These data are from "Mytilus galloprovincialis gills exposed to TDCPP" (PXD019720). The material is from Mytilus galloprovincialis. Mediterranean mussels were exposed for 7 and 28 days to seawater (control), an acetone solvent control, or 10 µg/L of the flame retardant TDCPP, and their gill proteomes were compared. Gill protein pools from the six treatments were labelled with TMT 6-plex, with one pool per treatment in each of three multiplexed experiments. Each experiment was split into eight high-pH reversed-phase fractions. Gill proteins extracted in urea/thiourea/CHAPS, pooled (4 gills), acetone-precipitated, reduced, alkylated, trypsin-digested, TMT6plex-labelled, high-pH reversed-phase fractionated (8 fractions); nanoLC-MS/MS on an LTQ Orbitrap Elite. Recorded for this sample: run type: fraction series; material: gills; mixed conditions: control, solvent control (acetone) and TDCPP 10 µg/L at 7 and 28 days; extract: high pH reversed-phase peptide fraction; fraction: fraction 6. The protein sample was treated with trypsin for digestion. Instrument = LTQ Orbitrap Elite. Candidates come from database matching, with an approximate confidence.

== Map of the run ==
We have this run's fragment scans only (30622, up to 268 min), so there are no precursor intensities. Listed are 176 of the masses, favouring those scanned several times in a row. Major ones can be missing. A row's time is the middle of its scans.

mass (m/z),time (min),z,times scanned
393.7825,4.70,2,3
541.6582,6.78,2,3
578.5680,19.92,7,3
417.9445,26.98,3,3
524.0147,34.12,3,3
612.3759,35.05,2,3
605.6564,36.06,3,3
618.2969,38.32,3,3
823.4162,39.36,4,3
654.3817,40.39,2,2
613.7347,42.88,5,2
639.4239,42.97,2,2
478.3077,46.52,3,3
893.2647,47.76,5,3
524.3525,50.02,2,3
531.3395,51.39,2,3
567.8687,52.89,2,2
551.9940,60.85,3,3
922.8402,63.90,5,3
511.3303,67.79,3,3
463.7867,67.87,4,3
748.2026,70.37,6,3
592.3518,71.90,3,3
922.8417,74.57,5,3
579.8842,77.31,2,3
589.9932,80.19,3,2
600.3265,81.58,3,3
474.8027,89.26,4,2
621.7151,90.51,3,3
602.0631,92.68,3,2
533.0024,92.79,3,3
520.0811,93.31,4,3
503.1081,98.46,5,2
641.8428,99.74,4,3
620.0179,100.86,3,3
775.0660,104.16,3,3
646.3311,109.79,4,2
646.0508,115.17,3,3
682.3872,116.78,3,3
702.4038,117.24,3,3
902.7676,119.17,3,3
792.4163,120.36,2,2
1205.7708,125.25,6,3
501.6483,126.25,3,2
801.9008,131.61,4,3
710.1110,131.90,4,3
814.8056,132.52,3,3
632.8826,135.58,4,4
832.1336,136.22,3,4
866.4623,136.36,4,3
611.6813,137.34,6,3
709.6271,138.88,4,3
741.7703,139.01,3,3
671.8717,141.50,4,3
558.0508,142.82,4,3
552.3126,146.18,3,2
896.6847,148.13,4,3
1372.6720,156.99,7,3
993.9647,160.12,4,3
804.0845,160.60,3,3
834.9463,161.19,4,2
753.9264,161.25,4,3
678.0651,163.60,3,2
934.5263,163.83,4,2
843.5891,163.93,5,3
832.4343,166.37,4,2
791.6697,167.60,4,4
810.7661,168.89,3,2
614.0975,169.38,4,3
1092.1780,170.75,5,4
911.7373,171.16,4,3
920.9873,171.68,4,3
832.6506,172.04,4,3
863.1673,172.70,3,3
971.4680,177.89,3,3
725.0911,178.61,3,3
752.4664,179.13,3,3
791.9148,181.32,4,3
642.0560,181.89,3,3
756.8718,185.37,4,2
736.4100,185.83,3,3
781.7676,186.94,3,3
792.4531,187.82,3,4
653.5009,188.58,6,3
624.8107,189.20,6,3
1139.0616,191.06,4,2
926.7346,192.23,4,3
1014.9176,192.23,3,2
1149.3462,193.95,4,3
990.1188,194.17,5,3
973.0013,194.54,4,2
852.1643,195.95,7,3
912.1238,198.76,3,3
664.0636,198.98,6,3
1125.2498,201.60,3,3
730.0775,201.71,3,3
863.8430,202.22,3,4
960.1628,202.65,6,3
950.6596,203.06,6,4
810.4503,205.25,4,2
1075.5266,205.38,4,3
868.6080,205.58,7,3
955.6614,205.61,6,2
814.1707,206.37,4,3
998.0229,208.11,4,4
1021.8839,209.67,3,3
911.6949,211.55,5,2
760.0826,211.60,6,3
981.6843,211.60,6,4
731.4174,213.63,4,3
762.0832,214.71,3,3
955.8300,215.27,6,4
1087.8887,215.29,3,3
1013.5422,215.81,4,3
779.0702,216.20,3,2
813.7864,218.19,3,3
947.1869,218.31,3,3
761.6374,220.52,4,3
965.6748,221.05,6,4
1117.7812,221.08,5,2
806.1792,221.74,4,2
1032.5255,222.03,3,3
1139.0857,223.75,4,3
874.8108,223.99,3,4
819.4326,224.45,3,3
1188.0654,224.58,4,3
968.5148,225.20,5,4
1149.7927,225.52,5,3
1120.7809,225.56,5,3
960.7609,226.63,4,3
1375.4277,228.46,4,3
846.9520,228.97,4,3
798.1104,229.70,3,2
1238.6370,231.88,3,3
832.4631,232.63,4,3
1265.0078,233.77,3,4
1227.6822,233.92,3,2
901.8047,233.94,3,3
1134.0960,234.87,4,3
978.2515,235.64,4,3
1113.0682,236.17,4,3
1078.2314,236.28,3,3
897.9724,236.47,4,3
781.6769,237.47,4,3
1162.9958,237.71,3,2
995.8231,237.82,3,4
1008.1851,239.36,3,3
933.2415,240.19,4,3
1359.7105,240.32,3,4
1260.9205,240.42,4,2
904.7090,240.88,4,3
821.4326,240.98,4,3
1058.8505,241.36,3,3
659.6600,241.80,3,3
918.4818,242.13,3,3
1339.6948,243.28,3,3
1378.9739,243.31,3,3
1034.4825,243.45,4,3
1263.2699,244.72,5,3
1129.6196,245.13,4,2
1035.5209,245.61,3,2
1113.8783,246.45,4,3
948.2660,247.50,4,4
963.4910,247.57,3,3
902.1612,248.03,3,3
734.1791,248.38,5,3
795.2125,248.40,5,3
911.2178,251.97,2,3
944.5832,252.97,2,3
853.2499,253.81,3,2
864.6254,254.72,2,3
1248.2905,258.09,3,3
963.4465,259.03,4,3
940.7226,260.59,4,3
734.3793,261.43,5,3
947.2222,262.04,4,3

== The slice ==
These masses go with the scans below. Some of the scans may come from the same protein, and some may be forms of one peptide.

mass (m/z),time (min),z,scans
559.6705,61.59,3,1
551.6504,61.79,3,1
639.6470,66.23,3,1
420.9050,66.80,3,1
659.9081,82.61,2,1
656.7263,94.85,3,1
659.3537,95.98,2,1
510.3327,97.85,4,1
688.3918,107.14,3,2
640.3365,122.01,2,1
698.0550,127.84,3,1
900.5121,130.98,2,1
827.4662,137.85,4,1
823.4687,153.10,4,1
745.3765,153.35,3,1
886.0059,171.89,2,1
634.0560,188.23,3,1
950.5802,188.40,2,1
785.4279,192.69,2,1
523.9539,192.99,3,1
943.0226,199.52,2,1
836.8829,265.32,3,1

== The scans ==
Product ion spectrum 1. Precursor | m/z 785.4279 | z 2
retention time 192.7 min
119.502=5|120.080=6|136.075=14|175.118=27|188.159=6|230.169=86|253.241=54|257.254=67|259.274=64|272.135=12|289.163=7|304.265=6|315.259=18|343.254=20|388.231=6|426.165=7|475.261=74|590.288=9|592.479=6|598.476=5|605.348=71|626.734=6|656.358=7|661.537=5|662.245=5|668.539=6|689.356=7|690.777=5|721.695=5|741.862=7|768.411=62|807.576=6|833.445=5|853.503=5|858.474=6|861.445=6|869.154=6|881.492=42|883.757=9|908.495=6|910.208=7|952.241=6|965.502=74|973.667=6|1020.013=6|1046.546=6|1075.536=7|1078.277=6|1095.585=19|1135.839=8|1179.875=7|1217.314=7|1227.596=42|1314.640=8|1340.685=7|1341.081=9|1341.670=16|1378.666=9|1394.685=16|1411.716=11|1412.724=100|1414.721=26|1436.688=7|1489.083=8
Matched peaks:
175.118: y_1+
289.163: y_2+
388.231: y_3+
475.261: y_4+
590.288: y_5+
689.356: y_6+
965.502: y_8+
1227.596: y_10+
343.254: b_1+
605.348: b_3+
768.411: b_4+
881.492: b_5+
1095.585: b_7+
272.135: y_2-NH3+
315.259: a_1+
853.503: a_5+
426.165: int. FDY
120.080: F immonium
136.075: Y immonium
230.169: tag ion
First choice: [TMT6plex]-LFDYLVDSVNR 99%

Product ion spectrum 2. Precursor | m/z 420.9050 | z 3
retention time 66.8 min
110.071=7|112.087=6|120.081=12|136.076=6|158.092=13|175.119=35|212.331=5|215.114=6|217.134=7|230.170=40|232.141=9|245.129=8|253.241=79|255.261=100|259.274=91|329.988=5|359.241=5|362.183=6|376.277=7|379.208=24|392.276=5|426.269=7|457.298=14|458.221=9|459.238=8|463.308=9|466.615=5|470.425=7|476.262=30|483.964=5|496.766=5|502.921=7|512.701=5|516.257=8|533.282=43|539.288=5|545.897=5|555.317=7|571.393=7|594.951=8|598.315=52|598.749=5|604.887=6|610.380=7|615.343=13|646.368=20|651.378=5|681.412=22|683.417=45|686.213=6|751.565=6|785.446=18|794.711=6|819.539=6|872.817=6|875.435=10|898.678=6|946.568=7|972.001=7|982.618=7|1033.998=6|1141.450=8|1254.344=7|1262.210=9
Matched peaks:
175.119: y_1+
232.141: y_2+
379.208: y_3+
476.262: y_4+
533.282: y_5+
646.368: y_6+
875.435: y_9+
615.343: b_4+
785.446: b_6+
158.092: y_1-NH3+
215.114: y_2-NH3+
362.183: y_3-NH3+
459.238: y_4-NH3+
516.257: y_5-NH3+
426.269: b_2-NH3+
598.315: b_4-NH3+
112.087: R-NH3 immonium
120.081: F immonium
230.170: tag ion
First choice: [TMT6plex]-RGGDLGPFGR 99%

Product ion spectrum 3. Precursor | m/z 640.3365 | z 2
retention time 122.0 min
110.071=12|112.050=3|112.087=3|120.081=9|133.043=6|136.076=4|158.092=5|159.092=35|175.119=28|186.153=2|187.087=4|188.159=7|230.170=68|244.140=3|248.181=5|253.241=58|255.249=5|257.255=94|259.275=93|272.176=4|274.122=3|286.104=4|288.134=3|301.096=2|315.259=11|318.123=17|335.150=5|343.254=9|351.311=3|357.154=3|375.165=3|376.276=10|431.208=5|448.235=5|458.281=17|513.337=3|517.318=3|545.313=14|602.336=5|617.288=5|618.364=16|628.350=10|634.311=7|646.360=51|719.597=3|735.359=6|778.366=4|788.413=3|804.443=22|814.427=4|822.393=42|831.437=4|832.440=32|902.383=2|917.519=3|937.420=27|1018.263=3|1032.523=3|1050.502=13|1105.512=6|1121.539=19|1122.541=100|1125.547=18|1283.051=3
Matched peaks:
175.119: y_1+
335.150: y_2+
448.235: y_3+
634.311: y_4+
735.359: y_5+
822.393: y_6+
937.420: y_7+
343.254: b_1+
458.281: b_2+
545.313: b_3+
646.360: b_4+
832.440: b_5+
158.092: y_1-NH3+
318.123: y_2-NH3+
431.208: y_3-NH3+
617.288: y_4-NH3+
628.350: b_4-H2O+
814.427: b_5-H2O+
315.259: a_1+
517.318: a_3+
618.364: a_4+
804.443: a_5+
357.154: int. STW-H2O
375.165: int. STW
112.087: R-NH3 immonium
133.043: C(cam) immonium
159.092: W immonium
230.170: tag ion
First choice: [TMT6plex]-IDSTWIC[Carbamidomethyl]R 99%

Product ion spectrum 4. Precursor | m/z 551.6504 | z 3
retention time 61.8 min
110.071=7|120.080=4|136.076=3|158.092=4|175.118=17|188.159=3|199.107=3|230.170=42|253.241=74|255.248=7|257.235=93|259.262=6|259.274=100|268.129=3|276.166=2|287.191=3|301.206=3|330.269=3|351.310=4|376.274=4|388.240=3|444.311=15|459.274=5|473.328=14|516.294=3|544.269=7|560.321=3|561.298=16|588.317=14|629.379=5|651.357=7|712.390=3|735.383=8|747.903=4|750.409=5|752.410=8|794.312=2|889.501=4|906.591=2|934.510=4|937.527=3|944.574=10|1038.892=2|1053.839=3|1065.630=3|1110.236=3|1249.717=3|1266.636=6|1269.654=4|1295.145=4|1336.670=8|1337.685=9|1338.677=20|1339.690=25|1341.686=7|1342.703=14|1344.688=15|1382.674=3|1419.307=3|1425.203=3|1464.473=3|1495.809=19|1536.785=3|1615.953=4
Matched peaks:
175.118: y_1+
276.166: y_2+
561.298: y_5+
1065.630: y_7+
287.191: b_1+
388.240: b_2+
459.274: b_3+
588.317: b_4+
735.383: b_5+
158.092: y_1-NH3+
544.269: y_5-NH3+
560.321: a_4+
120.080: F immonium
230.170: tag ion
First choice: [TMT6plex]-GTAEFK[TMT6plex]PTSTR 90%

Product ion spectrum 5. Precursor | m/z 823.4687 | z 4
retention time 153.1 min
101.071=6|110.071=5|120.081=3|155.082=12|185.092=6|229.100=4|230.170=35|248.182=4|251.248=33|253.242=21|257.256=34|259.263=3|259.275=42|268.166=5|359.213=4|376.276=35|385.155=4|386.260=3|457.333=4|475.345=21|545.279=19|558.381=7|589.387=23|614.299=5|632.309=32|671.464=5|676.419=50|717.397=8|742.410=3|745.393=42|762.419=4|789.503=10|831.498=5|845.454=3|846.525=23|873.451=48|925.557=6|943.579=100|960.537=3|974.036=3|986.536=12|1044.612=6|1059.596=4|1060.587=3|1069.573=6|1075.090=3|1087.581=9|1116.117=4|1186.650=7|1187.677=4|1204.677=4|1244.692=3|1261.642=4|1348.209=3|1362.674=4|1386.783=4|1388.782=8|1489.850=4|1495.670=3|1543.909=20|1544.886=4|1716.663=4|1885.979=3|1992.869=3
Matched peaks:
376.276: y_1+
475.345: y_2+
589.387: y_3+
676.419: y_4+
789.503: y_5+
846.525: y_6+
943.579: y_7+
359.213: b_1+
545.279: b_3+
632.309: b_4+
745.393: b_5+
873.451: b_6+
986.536: b_7+
1087.581: b_8+
1186.650: b_9+
1543.909: b_10+
457.333: y_2-H2O+
614.299: b_4-H2O+
1069.573: b_8-H2O+
717.397: a_5+
845.454: a_6+
155.082: int. PG
229.100: int. PM
268.166: int. PGL
558.381: int. TVK[TMT6plex]
671.464: int. LTVK[TMT6plex]
101.071: Q immonium
230.170: tag ion
First choice: [TMT6plex]-EADSLQLTVK[TMT6plex]PMSSVTTTPGLSNVK[TMT6plex] 99%

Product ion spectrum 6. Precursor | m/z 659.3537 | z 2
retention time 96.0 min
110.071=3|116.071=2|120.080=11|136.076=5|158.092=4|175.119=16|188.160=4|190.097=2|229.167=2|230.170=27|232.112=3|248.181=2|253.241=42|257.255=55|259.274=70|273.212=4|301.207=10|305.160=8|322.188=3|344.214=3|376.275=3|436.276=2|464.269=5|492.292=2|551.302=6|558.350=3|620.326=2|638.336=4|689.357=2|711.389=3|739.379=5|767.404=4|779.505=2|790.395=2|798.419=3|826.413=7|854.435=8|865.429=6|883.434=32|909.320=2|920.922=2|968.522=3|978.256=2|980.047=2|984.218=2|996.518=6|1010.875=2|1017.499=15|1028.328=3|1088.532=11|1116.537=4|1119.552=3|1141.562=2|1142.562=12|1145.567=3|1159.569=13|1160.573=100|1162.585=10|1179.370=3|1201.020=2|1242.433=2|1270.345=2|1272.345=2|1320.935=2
Matched peaks:
175.119: y_1+
322.188: y_2+
492.292: y_4+
767.404: y_7+
854.435: y_8+
1017.499: y_9+
301.207: b_1+
464.269: b_2+
551.302: b_3+
638.336: b_4+
739.379: b_5+
826.413: b_6+
883.434: b_7+
996.518: b_8+
158.092: y_1-NH3+
305.160: y_2-NH3+
620.326: b_4-H2O+
865.429: b_7-H2O+
273.212: a_1+
436.276: a_2+
711.389: a_5+
798.419: a_6+
968.522: a_8+
120.080: F immonium
136.076: Y immonium
230.170: tag ion
First choice: [TMT6plex]-AYSSTSGIFR 99%

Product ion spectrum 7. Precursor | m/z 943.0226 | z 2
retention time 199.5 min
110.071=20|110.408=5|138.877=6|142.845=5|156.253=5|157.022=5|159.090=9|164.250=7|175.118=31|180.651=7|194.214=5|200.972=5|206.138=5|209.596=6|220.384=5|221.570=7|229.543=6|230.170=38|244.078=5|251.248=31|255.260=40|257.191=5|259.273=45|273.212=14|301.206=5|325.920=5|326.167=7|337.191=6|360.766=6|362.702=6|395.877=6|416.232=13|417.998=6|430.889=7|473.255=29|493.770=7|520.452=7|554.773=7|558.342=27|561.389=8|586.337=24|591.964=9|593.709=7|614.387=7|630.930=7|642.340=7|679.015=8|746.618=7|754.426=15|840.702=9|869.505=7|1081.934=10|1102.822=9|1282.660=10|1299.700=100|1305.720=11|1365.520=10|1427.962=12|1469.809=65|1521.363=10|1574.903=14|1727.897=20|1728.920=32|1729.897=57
Matched peaks:
175.118: y_1+
1299.700: y_12+
1469.809: y_14+
301.206: b_1+
416.232: b_2+
473.255: b_3+
586.337: b_4+
754.426: b_6+
273.212: a_1+
558.342: a_4+
159.090: W immonium
230.170: tag ion
First choice: [TMT6plex]-ADGLPALSVGSWVLDR 90%

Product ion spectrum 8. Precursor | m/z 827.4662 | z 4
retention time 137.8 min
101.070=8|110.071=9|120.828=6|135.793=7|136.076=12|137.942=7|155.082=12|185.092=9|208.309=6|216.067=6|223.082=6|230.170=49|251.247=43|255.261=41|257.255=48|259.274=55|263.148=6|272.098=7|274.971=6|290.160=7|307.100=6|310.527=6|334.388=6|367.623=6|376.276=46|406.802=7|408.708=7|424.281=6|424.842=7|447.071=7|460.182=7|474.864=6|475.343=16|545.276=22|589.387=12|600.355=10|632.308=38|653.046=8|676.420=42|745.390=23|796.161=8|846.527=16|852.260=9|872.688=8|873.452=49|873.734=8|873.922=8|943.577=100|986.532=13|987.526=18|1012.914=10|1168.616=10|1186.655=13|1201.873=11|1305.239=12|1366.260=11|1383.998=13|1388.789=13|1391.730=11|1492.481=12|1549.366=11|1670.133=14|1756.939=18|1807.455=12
Against scan 5, this peptide measures about 15.99 Da heavier. The peaks in common include that scan's b_7+, b_9+, y_1+, y_2+, y_3+, y_4+, y_6+ and y_7+.
Matched peaks:
376.276: y_1+
475.343: y_2+
589.387: y_3+
676.420: y_4+
846.527: y_6+
943.577: y_7+
545.276: b_3+
632.308: b_4+
745.390: b_5+
873.452: b_6+
986.532: b_7+
1186.655: b_9+
101.070: Q immonium
230.170: tag ion
First choice: [TMT6plex]-EADSLQLTVK[TMT6plex]PM[Oxidation]SSVTTTPGLSNVK[TMT6plex] 99%

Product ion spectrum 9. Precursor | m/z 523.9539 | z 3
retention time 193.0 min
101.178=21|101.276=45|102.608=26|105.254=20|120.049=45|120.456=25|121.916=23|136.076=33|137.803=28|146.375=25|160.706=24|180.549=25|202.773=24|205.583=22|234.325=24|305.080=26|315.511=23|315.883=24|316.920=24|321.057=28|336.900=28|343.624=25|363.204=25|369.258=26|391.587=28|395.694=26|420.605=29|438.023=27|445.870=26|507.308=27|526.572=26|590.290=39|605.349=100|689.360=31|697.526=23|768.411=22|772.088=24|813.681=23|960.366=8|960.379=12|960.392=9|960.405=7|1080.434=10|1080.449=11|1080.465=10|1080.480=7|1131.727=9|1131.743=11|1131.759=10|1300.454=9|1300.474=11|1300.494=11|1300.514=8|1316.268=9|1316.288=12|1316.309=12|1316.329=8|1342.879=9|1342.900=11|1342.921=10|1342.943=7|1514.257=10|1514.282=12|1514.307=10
Same neutral mass as scan 1, in a different charge state and at about the same time. Shared peaks include that scan's b_3+, b_4+, y_5+ and y_6+.
Matched peaks:
590.290: y_5+
689.360: y_6+
605.349: b_3+
768.411: b_4+
136.076: Y immonium
First choice: [TMT6plex]-LFDYLVDSVNR 90%

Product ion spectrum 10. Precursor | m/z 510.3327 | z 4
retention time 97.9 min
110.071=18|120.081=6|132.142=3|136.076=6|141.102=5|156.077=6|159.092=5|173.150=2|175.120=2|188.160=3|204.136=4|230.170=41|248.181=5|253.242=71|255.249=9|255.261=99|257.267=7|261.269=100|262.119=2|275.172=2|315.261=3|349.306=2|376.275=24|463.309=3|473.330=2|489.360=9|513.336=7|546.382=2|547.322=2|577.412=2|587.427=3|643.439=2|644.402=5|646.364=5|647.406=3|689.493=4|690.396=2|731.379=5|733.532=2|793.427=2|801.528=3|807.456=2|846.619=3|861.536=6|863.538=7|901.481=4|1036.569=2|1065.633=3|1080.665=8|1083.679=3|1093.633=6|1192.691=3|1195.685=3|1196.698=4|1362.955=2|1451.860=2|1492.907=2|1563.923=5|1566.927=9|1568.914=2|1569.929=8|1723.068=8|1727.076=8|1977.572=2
Matched peaks:
376.275: y_1+
733.532: y_2+
846.619: y_3+
1451.860: y_8+
587.427: b_1+
801.528: b_3+
1093.633: b_5+
547.322: b_5++
1192.691: b_6+
1065.633: a_5+
136.076: Y immonium
230.170: tag ion
First choice: [TMT6plex]-K[TMT6plex]VDYEVLK[TMT6plex]K[TMT6plex] 90%

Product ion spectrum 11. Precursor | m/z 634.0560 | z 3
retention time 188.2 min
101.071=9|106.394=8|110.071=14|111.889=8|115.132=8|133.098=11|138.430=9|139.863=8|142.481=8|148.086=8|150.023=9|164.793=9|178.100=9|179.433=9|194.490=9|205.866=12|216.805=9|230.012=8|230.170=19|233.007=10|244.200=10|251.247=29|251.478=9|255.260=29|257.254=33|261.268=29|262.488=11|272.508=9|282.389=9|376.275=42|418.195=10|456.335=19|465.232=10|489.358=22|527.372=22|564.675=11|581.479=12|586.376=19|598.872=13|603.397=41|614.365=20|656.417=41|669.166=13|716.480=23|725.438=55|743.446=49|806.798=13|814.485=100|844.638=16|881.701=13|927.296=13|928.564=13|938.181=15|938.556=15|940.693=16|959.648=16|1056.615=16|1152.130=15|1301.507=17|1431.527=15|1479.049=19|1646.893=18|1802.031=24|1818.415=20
Matched peaks:
376.275: y_1+
489.358: y_2+
603.397: y_3+
716.480: y_4+
456.335: b_2+
527.372: b_3+
656.417: b_4+
743.446: b_5+
814.485: b_6+
1056.615: b_8+
586.376: y_3-NH3+
614.365: y_9-NH3++
725.438: b_5-H2O+
101.071: Q immonium
230.170: tag ion
First choice: [TMT6plex]-LLAESALEQLNLK[TMT6plex] 99%

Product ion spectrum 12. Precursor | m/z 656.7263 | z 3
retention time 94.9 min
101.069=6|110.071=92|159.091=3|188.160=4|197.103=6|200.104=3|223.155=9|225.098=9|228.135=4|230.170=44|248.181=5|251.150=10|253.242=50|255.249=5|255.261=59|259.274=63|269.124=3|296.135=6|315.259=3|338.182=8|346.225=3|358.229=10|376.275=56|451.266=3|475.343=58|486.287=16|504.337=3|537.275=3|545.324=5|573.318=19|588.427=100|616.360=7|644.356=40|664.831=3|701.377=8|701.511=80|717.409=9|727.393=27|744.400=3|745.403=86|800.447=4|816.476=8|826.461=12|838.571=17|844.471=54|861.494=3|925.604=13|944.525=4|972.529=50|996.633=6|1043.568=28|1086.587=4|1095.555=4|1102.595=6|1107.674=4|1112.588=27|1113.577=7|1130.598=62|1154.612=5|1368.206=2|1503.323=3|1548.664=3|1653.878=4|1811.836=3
Matched peaks:
376.275: y_1+
475.343: y_2+
588.427: y_3+
701.511: y_4+
838.571: y_5+
925.604: y_6+
996.633: y_7+
358.229: b_1+
486.287: b_2+
573.318: b_3+
644.356: b_4+
745.403: b_5+
844.471: b_6+
972.529: b_7+
1043.568: b_8+
1130.598: b_9+
1107.674: y_8-NH3+
727.393: b_5-H2O+
826.461: b_6-H2O+
1112.588: b_9-H2O+
1113.577: b_9-NH3+
545.324: a_3+
616.360: a_4+
717.409: a_5+
816.476: a_6+
197.103: int. SH-CO
200.104: int. QA
223.155: int. HL-CO
225.098: int. SH
228.135: int. VQ
251.150: int. HL
296.135: int. ASH
338.182: int. SHL
451.266: int. SHLL
101.069: Q immonium
110.071: H immonium
230.170: tag ion
First choice: [TMT6plex]-QQSATVQASHLLVK[TMT6plex] 99%

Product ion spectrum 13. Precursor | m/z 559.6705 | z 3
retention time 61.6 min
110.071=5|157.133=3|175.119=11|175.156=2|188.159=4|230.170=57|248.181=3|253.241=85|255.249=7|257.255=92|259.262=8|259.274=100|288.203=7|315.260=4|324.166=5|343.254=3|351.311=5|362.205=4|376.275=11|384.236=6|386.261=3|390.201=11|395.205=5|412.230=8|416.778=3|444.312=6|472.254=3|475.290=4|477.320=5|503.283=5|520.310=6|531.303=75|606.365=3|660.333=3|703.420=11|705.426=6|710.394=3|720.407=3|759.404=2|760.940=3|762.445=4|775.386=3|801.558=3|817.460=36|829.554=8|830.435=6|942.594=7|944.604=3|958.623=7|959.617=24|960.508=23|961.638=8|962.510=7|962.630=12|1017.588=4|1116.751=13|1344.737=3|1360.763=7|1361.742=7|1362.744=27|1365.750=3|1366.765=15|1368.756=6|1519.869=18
Matched peaks:
376.275: y_1+
477.320: y_2+
606.365: y_3+
720.407: y_4+
817.460: y_5+
390.201: b_1+
503.283: b_2+
362.205: a_1+
475.290: a_2+
230.170: tag ion
First choice: [TMT6plex]-C[Carbamidomethyl]IK[TMT6plex]PNETK[TMT6plex] 90%

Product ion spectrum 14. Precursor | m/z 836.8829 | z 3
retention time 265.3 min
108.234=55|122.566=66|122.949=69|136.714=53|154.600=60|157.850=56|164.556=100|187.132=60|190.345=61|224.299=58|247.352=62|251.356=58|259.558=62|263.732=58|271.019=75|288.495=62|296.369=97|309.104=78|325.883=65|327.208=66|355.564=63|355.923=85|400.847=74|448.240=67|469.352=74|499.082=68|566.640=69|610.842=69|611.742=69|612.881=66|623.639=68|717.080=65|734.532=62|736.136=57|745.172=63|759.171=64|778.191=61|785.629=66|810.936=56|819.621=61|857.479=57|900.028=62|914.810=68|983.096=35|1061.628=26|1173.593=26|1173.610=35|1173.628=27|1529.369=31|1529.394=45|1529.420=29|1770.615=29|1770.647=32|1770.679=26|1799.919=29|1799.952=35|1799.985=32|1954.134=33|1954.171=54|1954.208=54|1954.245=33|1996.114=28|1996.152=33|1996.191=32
Matched peaks: nothing assigned
First choice: unassigned

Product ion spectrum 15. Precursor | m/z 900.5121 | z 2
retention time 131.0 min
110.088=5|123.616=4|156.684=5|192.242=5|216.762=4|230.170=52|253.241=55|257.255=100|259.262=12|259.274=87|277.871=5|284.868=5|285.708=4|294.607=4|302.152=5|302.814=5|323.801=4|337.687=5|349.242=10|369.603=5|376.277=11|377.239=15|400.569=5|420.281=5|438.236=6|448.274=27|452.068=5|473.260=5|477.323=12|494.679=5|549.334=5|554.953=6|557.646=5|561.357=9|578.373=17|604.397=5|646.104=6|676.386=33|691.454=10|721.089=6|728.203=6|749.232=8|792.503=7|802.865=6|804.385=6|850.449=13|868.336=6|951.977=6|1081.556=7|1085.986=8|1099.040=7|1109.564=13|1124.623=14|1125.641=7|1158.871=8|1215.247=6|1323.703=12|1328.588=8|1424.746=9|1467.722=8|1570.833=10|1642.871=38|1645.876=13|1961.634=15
Matched peaks:
376.277: y_1+
477.323: y_2+
578.373: y_3+
691.454: y_4+
792.503: y_5+
1124.623: y_9+
377.239: b_1+
448.274: b_2+
561.357: b_3+
676.386: b_4+
850.449: b_6+
1109.564: b_9+
1323.703: b_11+
1424.746: b_12+
349.242: a_1+
420.281: a_2+
230.170: tag ion
First choice: [TMT6plex]-FAIDSSTGTITTK[TMT6plex] 99%

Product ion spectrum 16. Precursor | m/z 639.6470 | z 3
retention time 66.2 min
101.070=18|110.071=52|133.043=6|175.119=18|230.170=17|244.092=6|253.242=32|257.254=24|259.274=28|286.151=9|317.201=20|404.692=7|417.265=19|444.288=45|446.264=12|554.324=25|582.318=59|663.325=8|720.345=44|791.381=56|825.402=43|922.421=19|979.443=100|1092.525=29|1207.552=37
Matched peaks:
175.119: y_1+
663.325: y_5+
720.345: y_6+
791.381: y_7+
922.421: y_8+
979.443: y_9+
1092.525: y_10+
1207.552: y_11+
317.201: b_1+
582.318: b_3+
825.402: b_5+
286.151: y_2-NH3+
404.692: b_5-NH3++
417.265: a_2+
554.324: a_3+
244.092: int. QD
101.070: Q immonium
110.071: H immonium
133.043: C(cam) immonium
230.170: tag ion
First choice: [TMT6plex]-SQHQDLGMAGSC[Carbamidomethyl]LQR 99%

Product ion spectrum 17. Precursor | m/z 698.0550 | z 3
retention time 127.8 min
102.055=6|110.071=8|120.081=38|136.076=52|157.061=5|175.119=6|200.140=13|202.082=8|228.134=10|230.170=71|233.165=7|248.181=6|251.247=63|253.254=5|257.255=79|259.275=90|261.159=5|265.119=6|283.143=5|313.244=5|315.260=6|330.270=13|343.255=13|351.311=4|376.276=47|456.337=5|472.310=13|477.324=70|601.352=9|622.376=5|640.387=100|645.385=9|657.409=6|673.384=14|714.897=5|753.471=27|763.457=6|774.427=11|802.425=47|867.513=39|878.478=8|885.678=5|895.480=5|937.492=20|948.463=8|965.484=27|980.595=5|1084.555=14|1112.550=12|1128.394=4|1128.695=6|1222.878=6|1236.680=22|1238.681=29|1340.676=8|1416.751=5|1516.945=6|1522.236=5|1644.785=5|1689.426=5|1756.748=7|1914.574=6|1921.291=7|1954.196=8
Matched peaks:
376.276: y_1+
477.324: y_2+
640.387: y_3+
753.471: y_4+
867.513: y_5+
980.595: y_6+
202.082: b_2+
673.384: b_4+
802.425: b_5+
965.484: b_6+
1112.550: b_7+
622.376: y_3-H2O+
948.463: b_6-NH3+
645.385: a_4+
774.427: a_5+
937.492: a_6+
1084.555: a_7+
200.140: int. LN-CO
228.134: int. LN
233.165: int. FL-CO
261.159: int. FL
265.119: int. YT
472.310: int. NK[TMT6plex]
601.352: int. NK[TMT6plex]E
102.055: E immonium
120.081: F immonium
136.076: Y immonium
230.170: tag ion
First choice: SNNK[TMT6plex]EYFLNIYTK[TMT6plex] 99%

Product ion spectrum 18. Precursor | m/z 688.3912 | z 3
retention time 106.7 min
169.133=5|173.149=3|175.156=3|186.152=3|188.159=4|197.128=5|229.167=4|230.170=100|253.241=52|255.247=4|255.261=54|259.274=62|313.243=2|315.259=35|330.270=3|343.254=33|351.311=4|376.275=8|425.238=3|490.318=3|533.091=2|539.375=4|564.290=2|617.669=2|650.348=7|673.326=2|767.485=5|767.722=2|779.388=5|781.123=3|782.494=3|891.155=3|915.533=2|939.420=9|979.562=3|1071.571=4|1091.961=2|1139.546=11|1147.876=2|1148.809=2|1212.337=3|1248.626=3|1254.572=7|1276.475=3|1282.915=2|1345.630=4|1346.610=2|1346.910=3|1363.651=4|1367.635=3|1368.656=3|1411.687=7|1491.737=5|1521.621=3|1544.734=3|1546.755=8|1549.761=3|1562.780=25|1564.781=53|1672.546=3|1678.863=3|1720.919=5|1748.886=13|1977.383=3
Matched peaks:
376.275: y_1+
490.318: y_2+
650.348: y_3+
779.388: y_4+
939.420: y_5+
1720.919: y_10+
343.254: b_1+
539.375: b_3+
767.485: b_5+
315.259: a_1+
230.170: tag ion
First choice: [TMT6plex]-IPVIDK[TMT6plex]C[Carbamidomethyl]EC[Carbamidomethyl]NK[TMT6plex] 99%

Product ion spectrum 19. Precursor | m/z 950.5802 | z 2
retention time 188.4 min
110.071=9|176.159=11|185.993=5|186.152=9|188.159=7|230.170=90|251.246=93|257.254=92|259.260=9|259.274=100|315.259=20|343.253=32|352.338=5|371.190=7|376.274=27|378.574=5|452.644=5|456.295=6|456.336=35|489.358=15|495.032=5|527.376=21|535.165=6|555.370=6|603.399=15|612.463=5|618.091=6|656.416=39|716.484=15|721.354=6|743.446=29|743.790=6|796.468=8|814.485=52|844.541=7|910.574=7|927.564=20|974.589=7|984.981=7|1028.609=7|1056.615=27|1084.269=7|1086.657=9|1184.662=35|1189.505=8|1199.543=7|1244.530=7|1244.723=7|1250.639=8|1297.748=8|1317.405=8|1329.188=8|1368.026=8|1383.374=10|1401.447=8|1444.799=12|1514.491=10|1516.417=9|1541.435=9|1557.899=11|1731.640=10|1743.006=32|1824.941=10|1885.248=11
The same neutral mass as scan 11, at another charge and at about the same time. The peaks in common include scan 11's b_4+, b_5+, b_6+, b_8+, y_1+, y_2+, y_3+ and y_4+.
Matched peaks:
376.274: y_1+
489.358: y_2+
603.399: y_3+
716.484: y_4+
844.541: y_5+
1086.657: y_7+
1244.723: y_9+
1444.799: y_11+
1557.899: y_12+
343.253: b_1+
456.336: b_2+
527.376: b_3+
656.416: b_4+
743.446: b_5+
814.485: b_6+
927.564: b_7+
1056.615: b_8+
1184.662: b_9+
1297.748: b_10+
796.468: b_6-H2O+
315.259: a_1+
1028.609: a_8+
371.190: int. LEQ
230.170: tag ion
First choice: [TMT6plex]-LLAESALEQLNLK[TMT6plex] 99%

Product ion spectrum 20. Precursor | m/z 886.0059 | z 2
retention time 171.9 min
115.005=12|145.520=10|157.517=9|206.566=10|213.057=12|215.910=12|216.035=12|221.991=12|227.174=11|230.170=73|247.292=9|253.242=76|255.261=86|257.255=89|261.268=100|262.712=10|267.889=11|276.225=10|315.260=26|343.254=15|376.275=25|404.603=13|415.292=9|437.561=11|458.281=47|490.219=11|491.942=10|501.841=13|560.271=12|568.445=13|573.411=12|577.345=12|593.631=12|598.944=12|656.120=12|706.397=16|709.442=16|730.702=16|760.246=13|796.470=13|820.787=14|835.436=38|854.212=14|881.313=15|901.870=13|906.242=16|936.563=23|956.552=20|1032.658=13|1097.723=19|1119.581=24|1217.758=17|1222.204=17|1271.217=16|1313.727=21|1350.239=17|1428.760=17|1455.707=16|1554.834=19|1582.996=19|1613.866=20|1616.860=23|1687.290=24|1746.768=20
Matched peaks:
376.275: y_1+
709.442: y_4+
936.563: y_6+
1313.727: y_9+
1428.760: y_10+
343.254: b_1+
458.281: b_2+
706.397: b_4+
835.436: b_5+
1119.581: b_8+
315.260: a_1+
577.345: a_3+
230.170: tag ion
First choice: [TMT6plex]-IDFTEVQGLYK[TMT6plex] 99%

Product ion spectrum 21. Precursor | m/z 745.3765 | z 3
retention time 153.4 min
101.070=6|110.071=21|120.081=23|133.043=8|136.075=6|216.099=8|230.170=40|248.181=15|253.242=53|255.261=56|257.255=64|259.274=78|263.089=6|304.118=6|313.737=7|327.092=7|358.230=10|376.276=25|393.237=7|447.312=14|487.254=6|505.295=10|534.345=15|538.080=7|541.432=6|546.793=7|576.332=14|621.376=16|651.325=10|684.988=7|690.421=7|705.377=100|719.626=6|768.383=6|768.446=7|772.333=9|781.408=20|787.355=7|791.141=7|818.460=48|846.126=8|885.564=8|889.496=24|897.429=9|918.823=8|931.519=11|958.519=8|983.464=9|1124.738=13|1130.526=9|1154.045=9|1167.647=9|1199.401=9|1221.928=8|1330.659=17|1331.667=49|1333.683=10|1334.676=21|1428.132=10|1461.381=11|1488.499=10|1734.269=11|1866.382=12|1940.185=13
Matched peaks:
376.276: y_1+
447.312: y_2+
534.345: y_3+
621.376: y_4+
781.408: y_5+
983.464: y_7+
1130.526: y_8+
358.230: b_1+
505.295: b_2+
576.332: b_3+
705.377: b_4+
818.460: b_5+
889.496: b_6+
958.519: b_7-H2O+
101.070: Q immonium
120.081: F immonium
133.043: C(cam) immonium
230.170: tag ion
First choice: [TMT6plex]-QFAELASQFSDC[Carbamidomethyl]SSAK[TMT6plex] 99%

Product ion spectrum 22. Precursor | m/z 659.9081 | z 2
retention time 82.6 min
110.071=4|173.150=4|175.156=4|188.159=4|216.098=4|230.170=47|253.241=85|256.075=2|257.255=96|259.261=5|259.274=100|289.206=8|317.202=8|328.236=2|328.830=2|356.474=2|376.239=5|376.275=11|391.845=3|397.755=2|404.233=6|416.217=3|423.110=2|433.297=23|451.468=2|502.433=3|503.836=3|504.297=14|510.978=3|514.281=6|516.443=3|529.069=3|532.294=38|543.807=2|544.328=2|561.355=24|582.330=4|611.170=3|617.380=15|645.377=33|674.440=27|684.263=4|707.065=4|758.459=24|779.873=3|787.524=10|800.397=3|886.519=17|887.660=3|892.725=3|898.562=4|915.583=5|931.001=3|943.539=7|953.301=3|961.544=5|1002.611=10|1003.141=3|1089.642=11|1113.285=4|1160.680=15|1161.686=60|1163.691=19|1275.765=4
Matched peaks:
376.275: y_1+
433.297: y_2+
561.355: y_3+
674.440: y_4+
787.524: y_5+
915.583: y_6+
1002.611: y_7+
317.202: b_1+
404.233: b_2+
532.294: b_3+
645.377: b_4+
758.459: b_5+
886.519: b_6+
943.539: b_7+
544.328: y_3-NH3+
898.562: y_6-NH3+
514.281: b_3-H2O+
289.206: a_1+
376.239: a_2+
504.297: a_3+
617.380: a_4+
230.170: tag ion
First choice: [TMT6plex]-SSQILQGK[TMT6plex] 99%

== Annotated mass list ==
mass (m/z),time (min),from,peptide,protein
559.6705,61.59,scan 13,[TMT6plex]-C[Carbamidomethyl]IK[TMT6plex]PNETK[TMT6plex],Myosin I (A0A8B6C3L8)
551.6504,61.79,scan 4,[TMT6plex]-GTAEFK[TMT6plex]PTSTR,protein-lysine 6-oxidase (A0A8B6BYT0)
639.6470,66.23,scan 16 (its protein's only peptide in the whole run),[TMT6plex]-SQHQDLGMAGSC[Carbamidomethyl]LQR,"Collagen, type IV, alpha (A0A8B6CLB1) (rests on one peptide)"
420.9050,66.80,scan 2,[TMT6plex]-RGGDLGPFGR,Peptidyl-prolyl cis-trans isomerase (A0A8B6C609)
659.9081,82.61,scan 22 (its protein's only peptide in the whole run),[TMT6plex]-SSQILQGK[TMT6plex],Acyclic terpene utilisation N-terminal domain-containing protein (A0A8B6HD83) (rests on one peptide)
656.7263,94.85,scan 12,[TMT6plex]-QQSATVQASHLLVK[TMT6plex],Peptidyl-prolyl cis-trans isomerase (A0A8B6C609)
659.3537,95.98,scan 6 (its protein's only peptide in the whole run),[TMT6plex]-AYSSTSGIFR,Adiponectin (A0A8B6FTK1) (rests on one peptide)
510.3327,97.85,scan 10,[TMT6plex]-K[TMT6plex]VDYEVLK[TMT6plex]K[TMT6plex],Protocadherin Fat 4 (A0A8B6E396)
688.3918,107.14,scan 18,[TMT6plex]-IPVIDK[TMT6plex]C[Carbamidomethyl]EC[Carbamidomethyl]NK[TMT6plex],Uncharacterized protein (A0A8B6DR16)
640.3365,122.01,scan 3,[TMT6plex]-IDSTWIC[Carbamidomethyl]R,Protocadherin Fat 4 (A0A8B6E396)
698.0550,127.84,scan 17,SNNK[TMT6plex]EYFLNIYTK[TMT6plex],Peptidyl-prolyl cis-trans isomerase (A0A8B6C609)
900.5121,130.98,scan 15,[TMT6plex]-FAIDSSTGTITTK[TMT6plex],Protocadherin Fat 4 (A0A8B6E396)
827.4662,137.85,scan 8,[TMT6plex]-EADSLQLTVK[TMT6plex]PM[Oxidation]SSVTTTPGLSNVK[TMT6plex],Uncharacterized protein (A0A8B6DR16)
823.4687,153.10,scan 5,[TMT6plex]-EADSLQLTVK[TMT6plex]PMSSVTTTPGLSNVK[TMT6plex],Uncharacterized protein (A0A8B6DR16)
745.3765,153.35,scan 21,[TMT6plex]-QFAELASQFSDC[Carbamidomethyl]SSAK[TMT6plex],Peptidyl-prolyl cis-trans isomerase (A0A8B6C609)
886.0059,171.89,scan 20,[TMT6plex]-IDFTEVQGLYK[TMT6plex],Protocadherin Fat 4 (A0A8B6E396)
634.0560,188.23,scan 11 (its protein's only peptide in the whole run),[TMT6plex]-LLAESALEQLNLK[TMT6plex],WD repeat-containing protein 35 (A0A8B6BT49) (rests on one peptide)
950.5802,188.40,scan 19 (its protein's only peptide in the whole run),[TMT6plex]-LLAESALEQLNLK[TMT6plex],WD repeat-containing protein 35 (A0A8B6BT49) (rests on one peptide)
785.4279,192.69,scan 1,[TMT6plex]-LFDYLVDSVNR,Myosin I (A0A8B6C3L8)
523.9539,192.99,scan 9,[TMT6plex]-LFDYLVDSVNR,Myosin I (A0A8B6C3L8)
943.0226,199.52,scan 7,[TMT6plex]-ADGLPALSVGSWVLDR,protein-lysine 6-oxidase (A0A8B6BYT0)
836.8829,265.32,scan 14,unassigned,-

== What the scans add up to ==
- Scans 1, 9 and 13: 2 peptides of Myosin I (MGAL_10B069192, A0A8B6C3L8). These scans cover residues 374-384 and 597-604 of its 1119 residues.
- Scans 2, 12, 17 and 21: 4 peptides of Peptidyl-prolyl cis-trans isomerase (MGAL_10B016278, A0A8B6C609). These scans cover residues 15-27, 40-53 and 92-117 of its 153 residues.
- Scans 3, 10, 15 and 20: 4 peptides of Protocadherin Fat 4 (MGAL_10B034326, A0A8B6E396). These scans cover residues 67-74, 116-126, 611-623 and 1154-1162 of its 1910 residues.
- Scans 4 and 7: 2 peptides of protein-lysine 6-oxidase (MGAL_10B037768, A0A8B6BYT0). These scans cover residues 449-464 and 758-768 of its 903 residues.
- Scans 5, 8 and 18: 2 peptides of Uncharacterized protein (MGAL_10B030373, A0A8B6DR16). These scans cover residues 1172-1196 and 2026-2036 of its 2058 residues.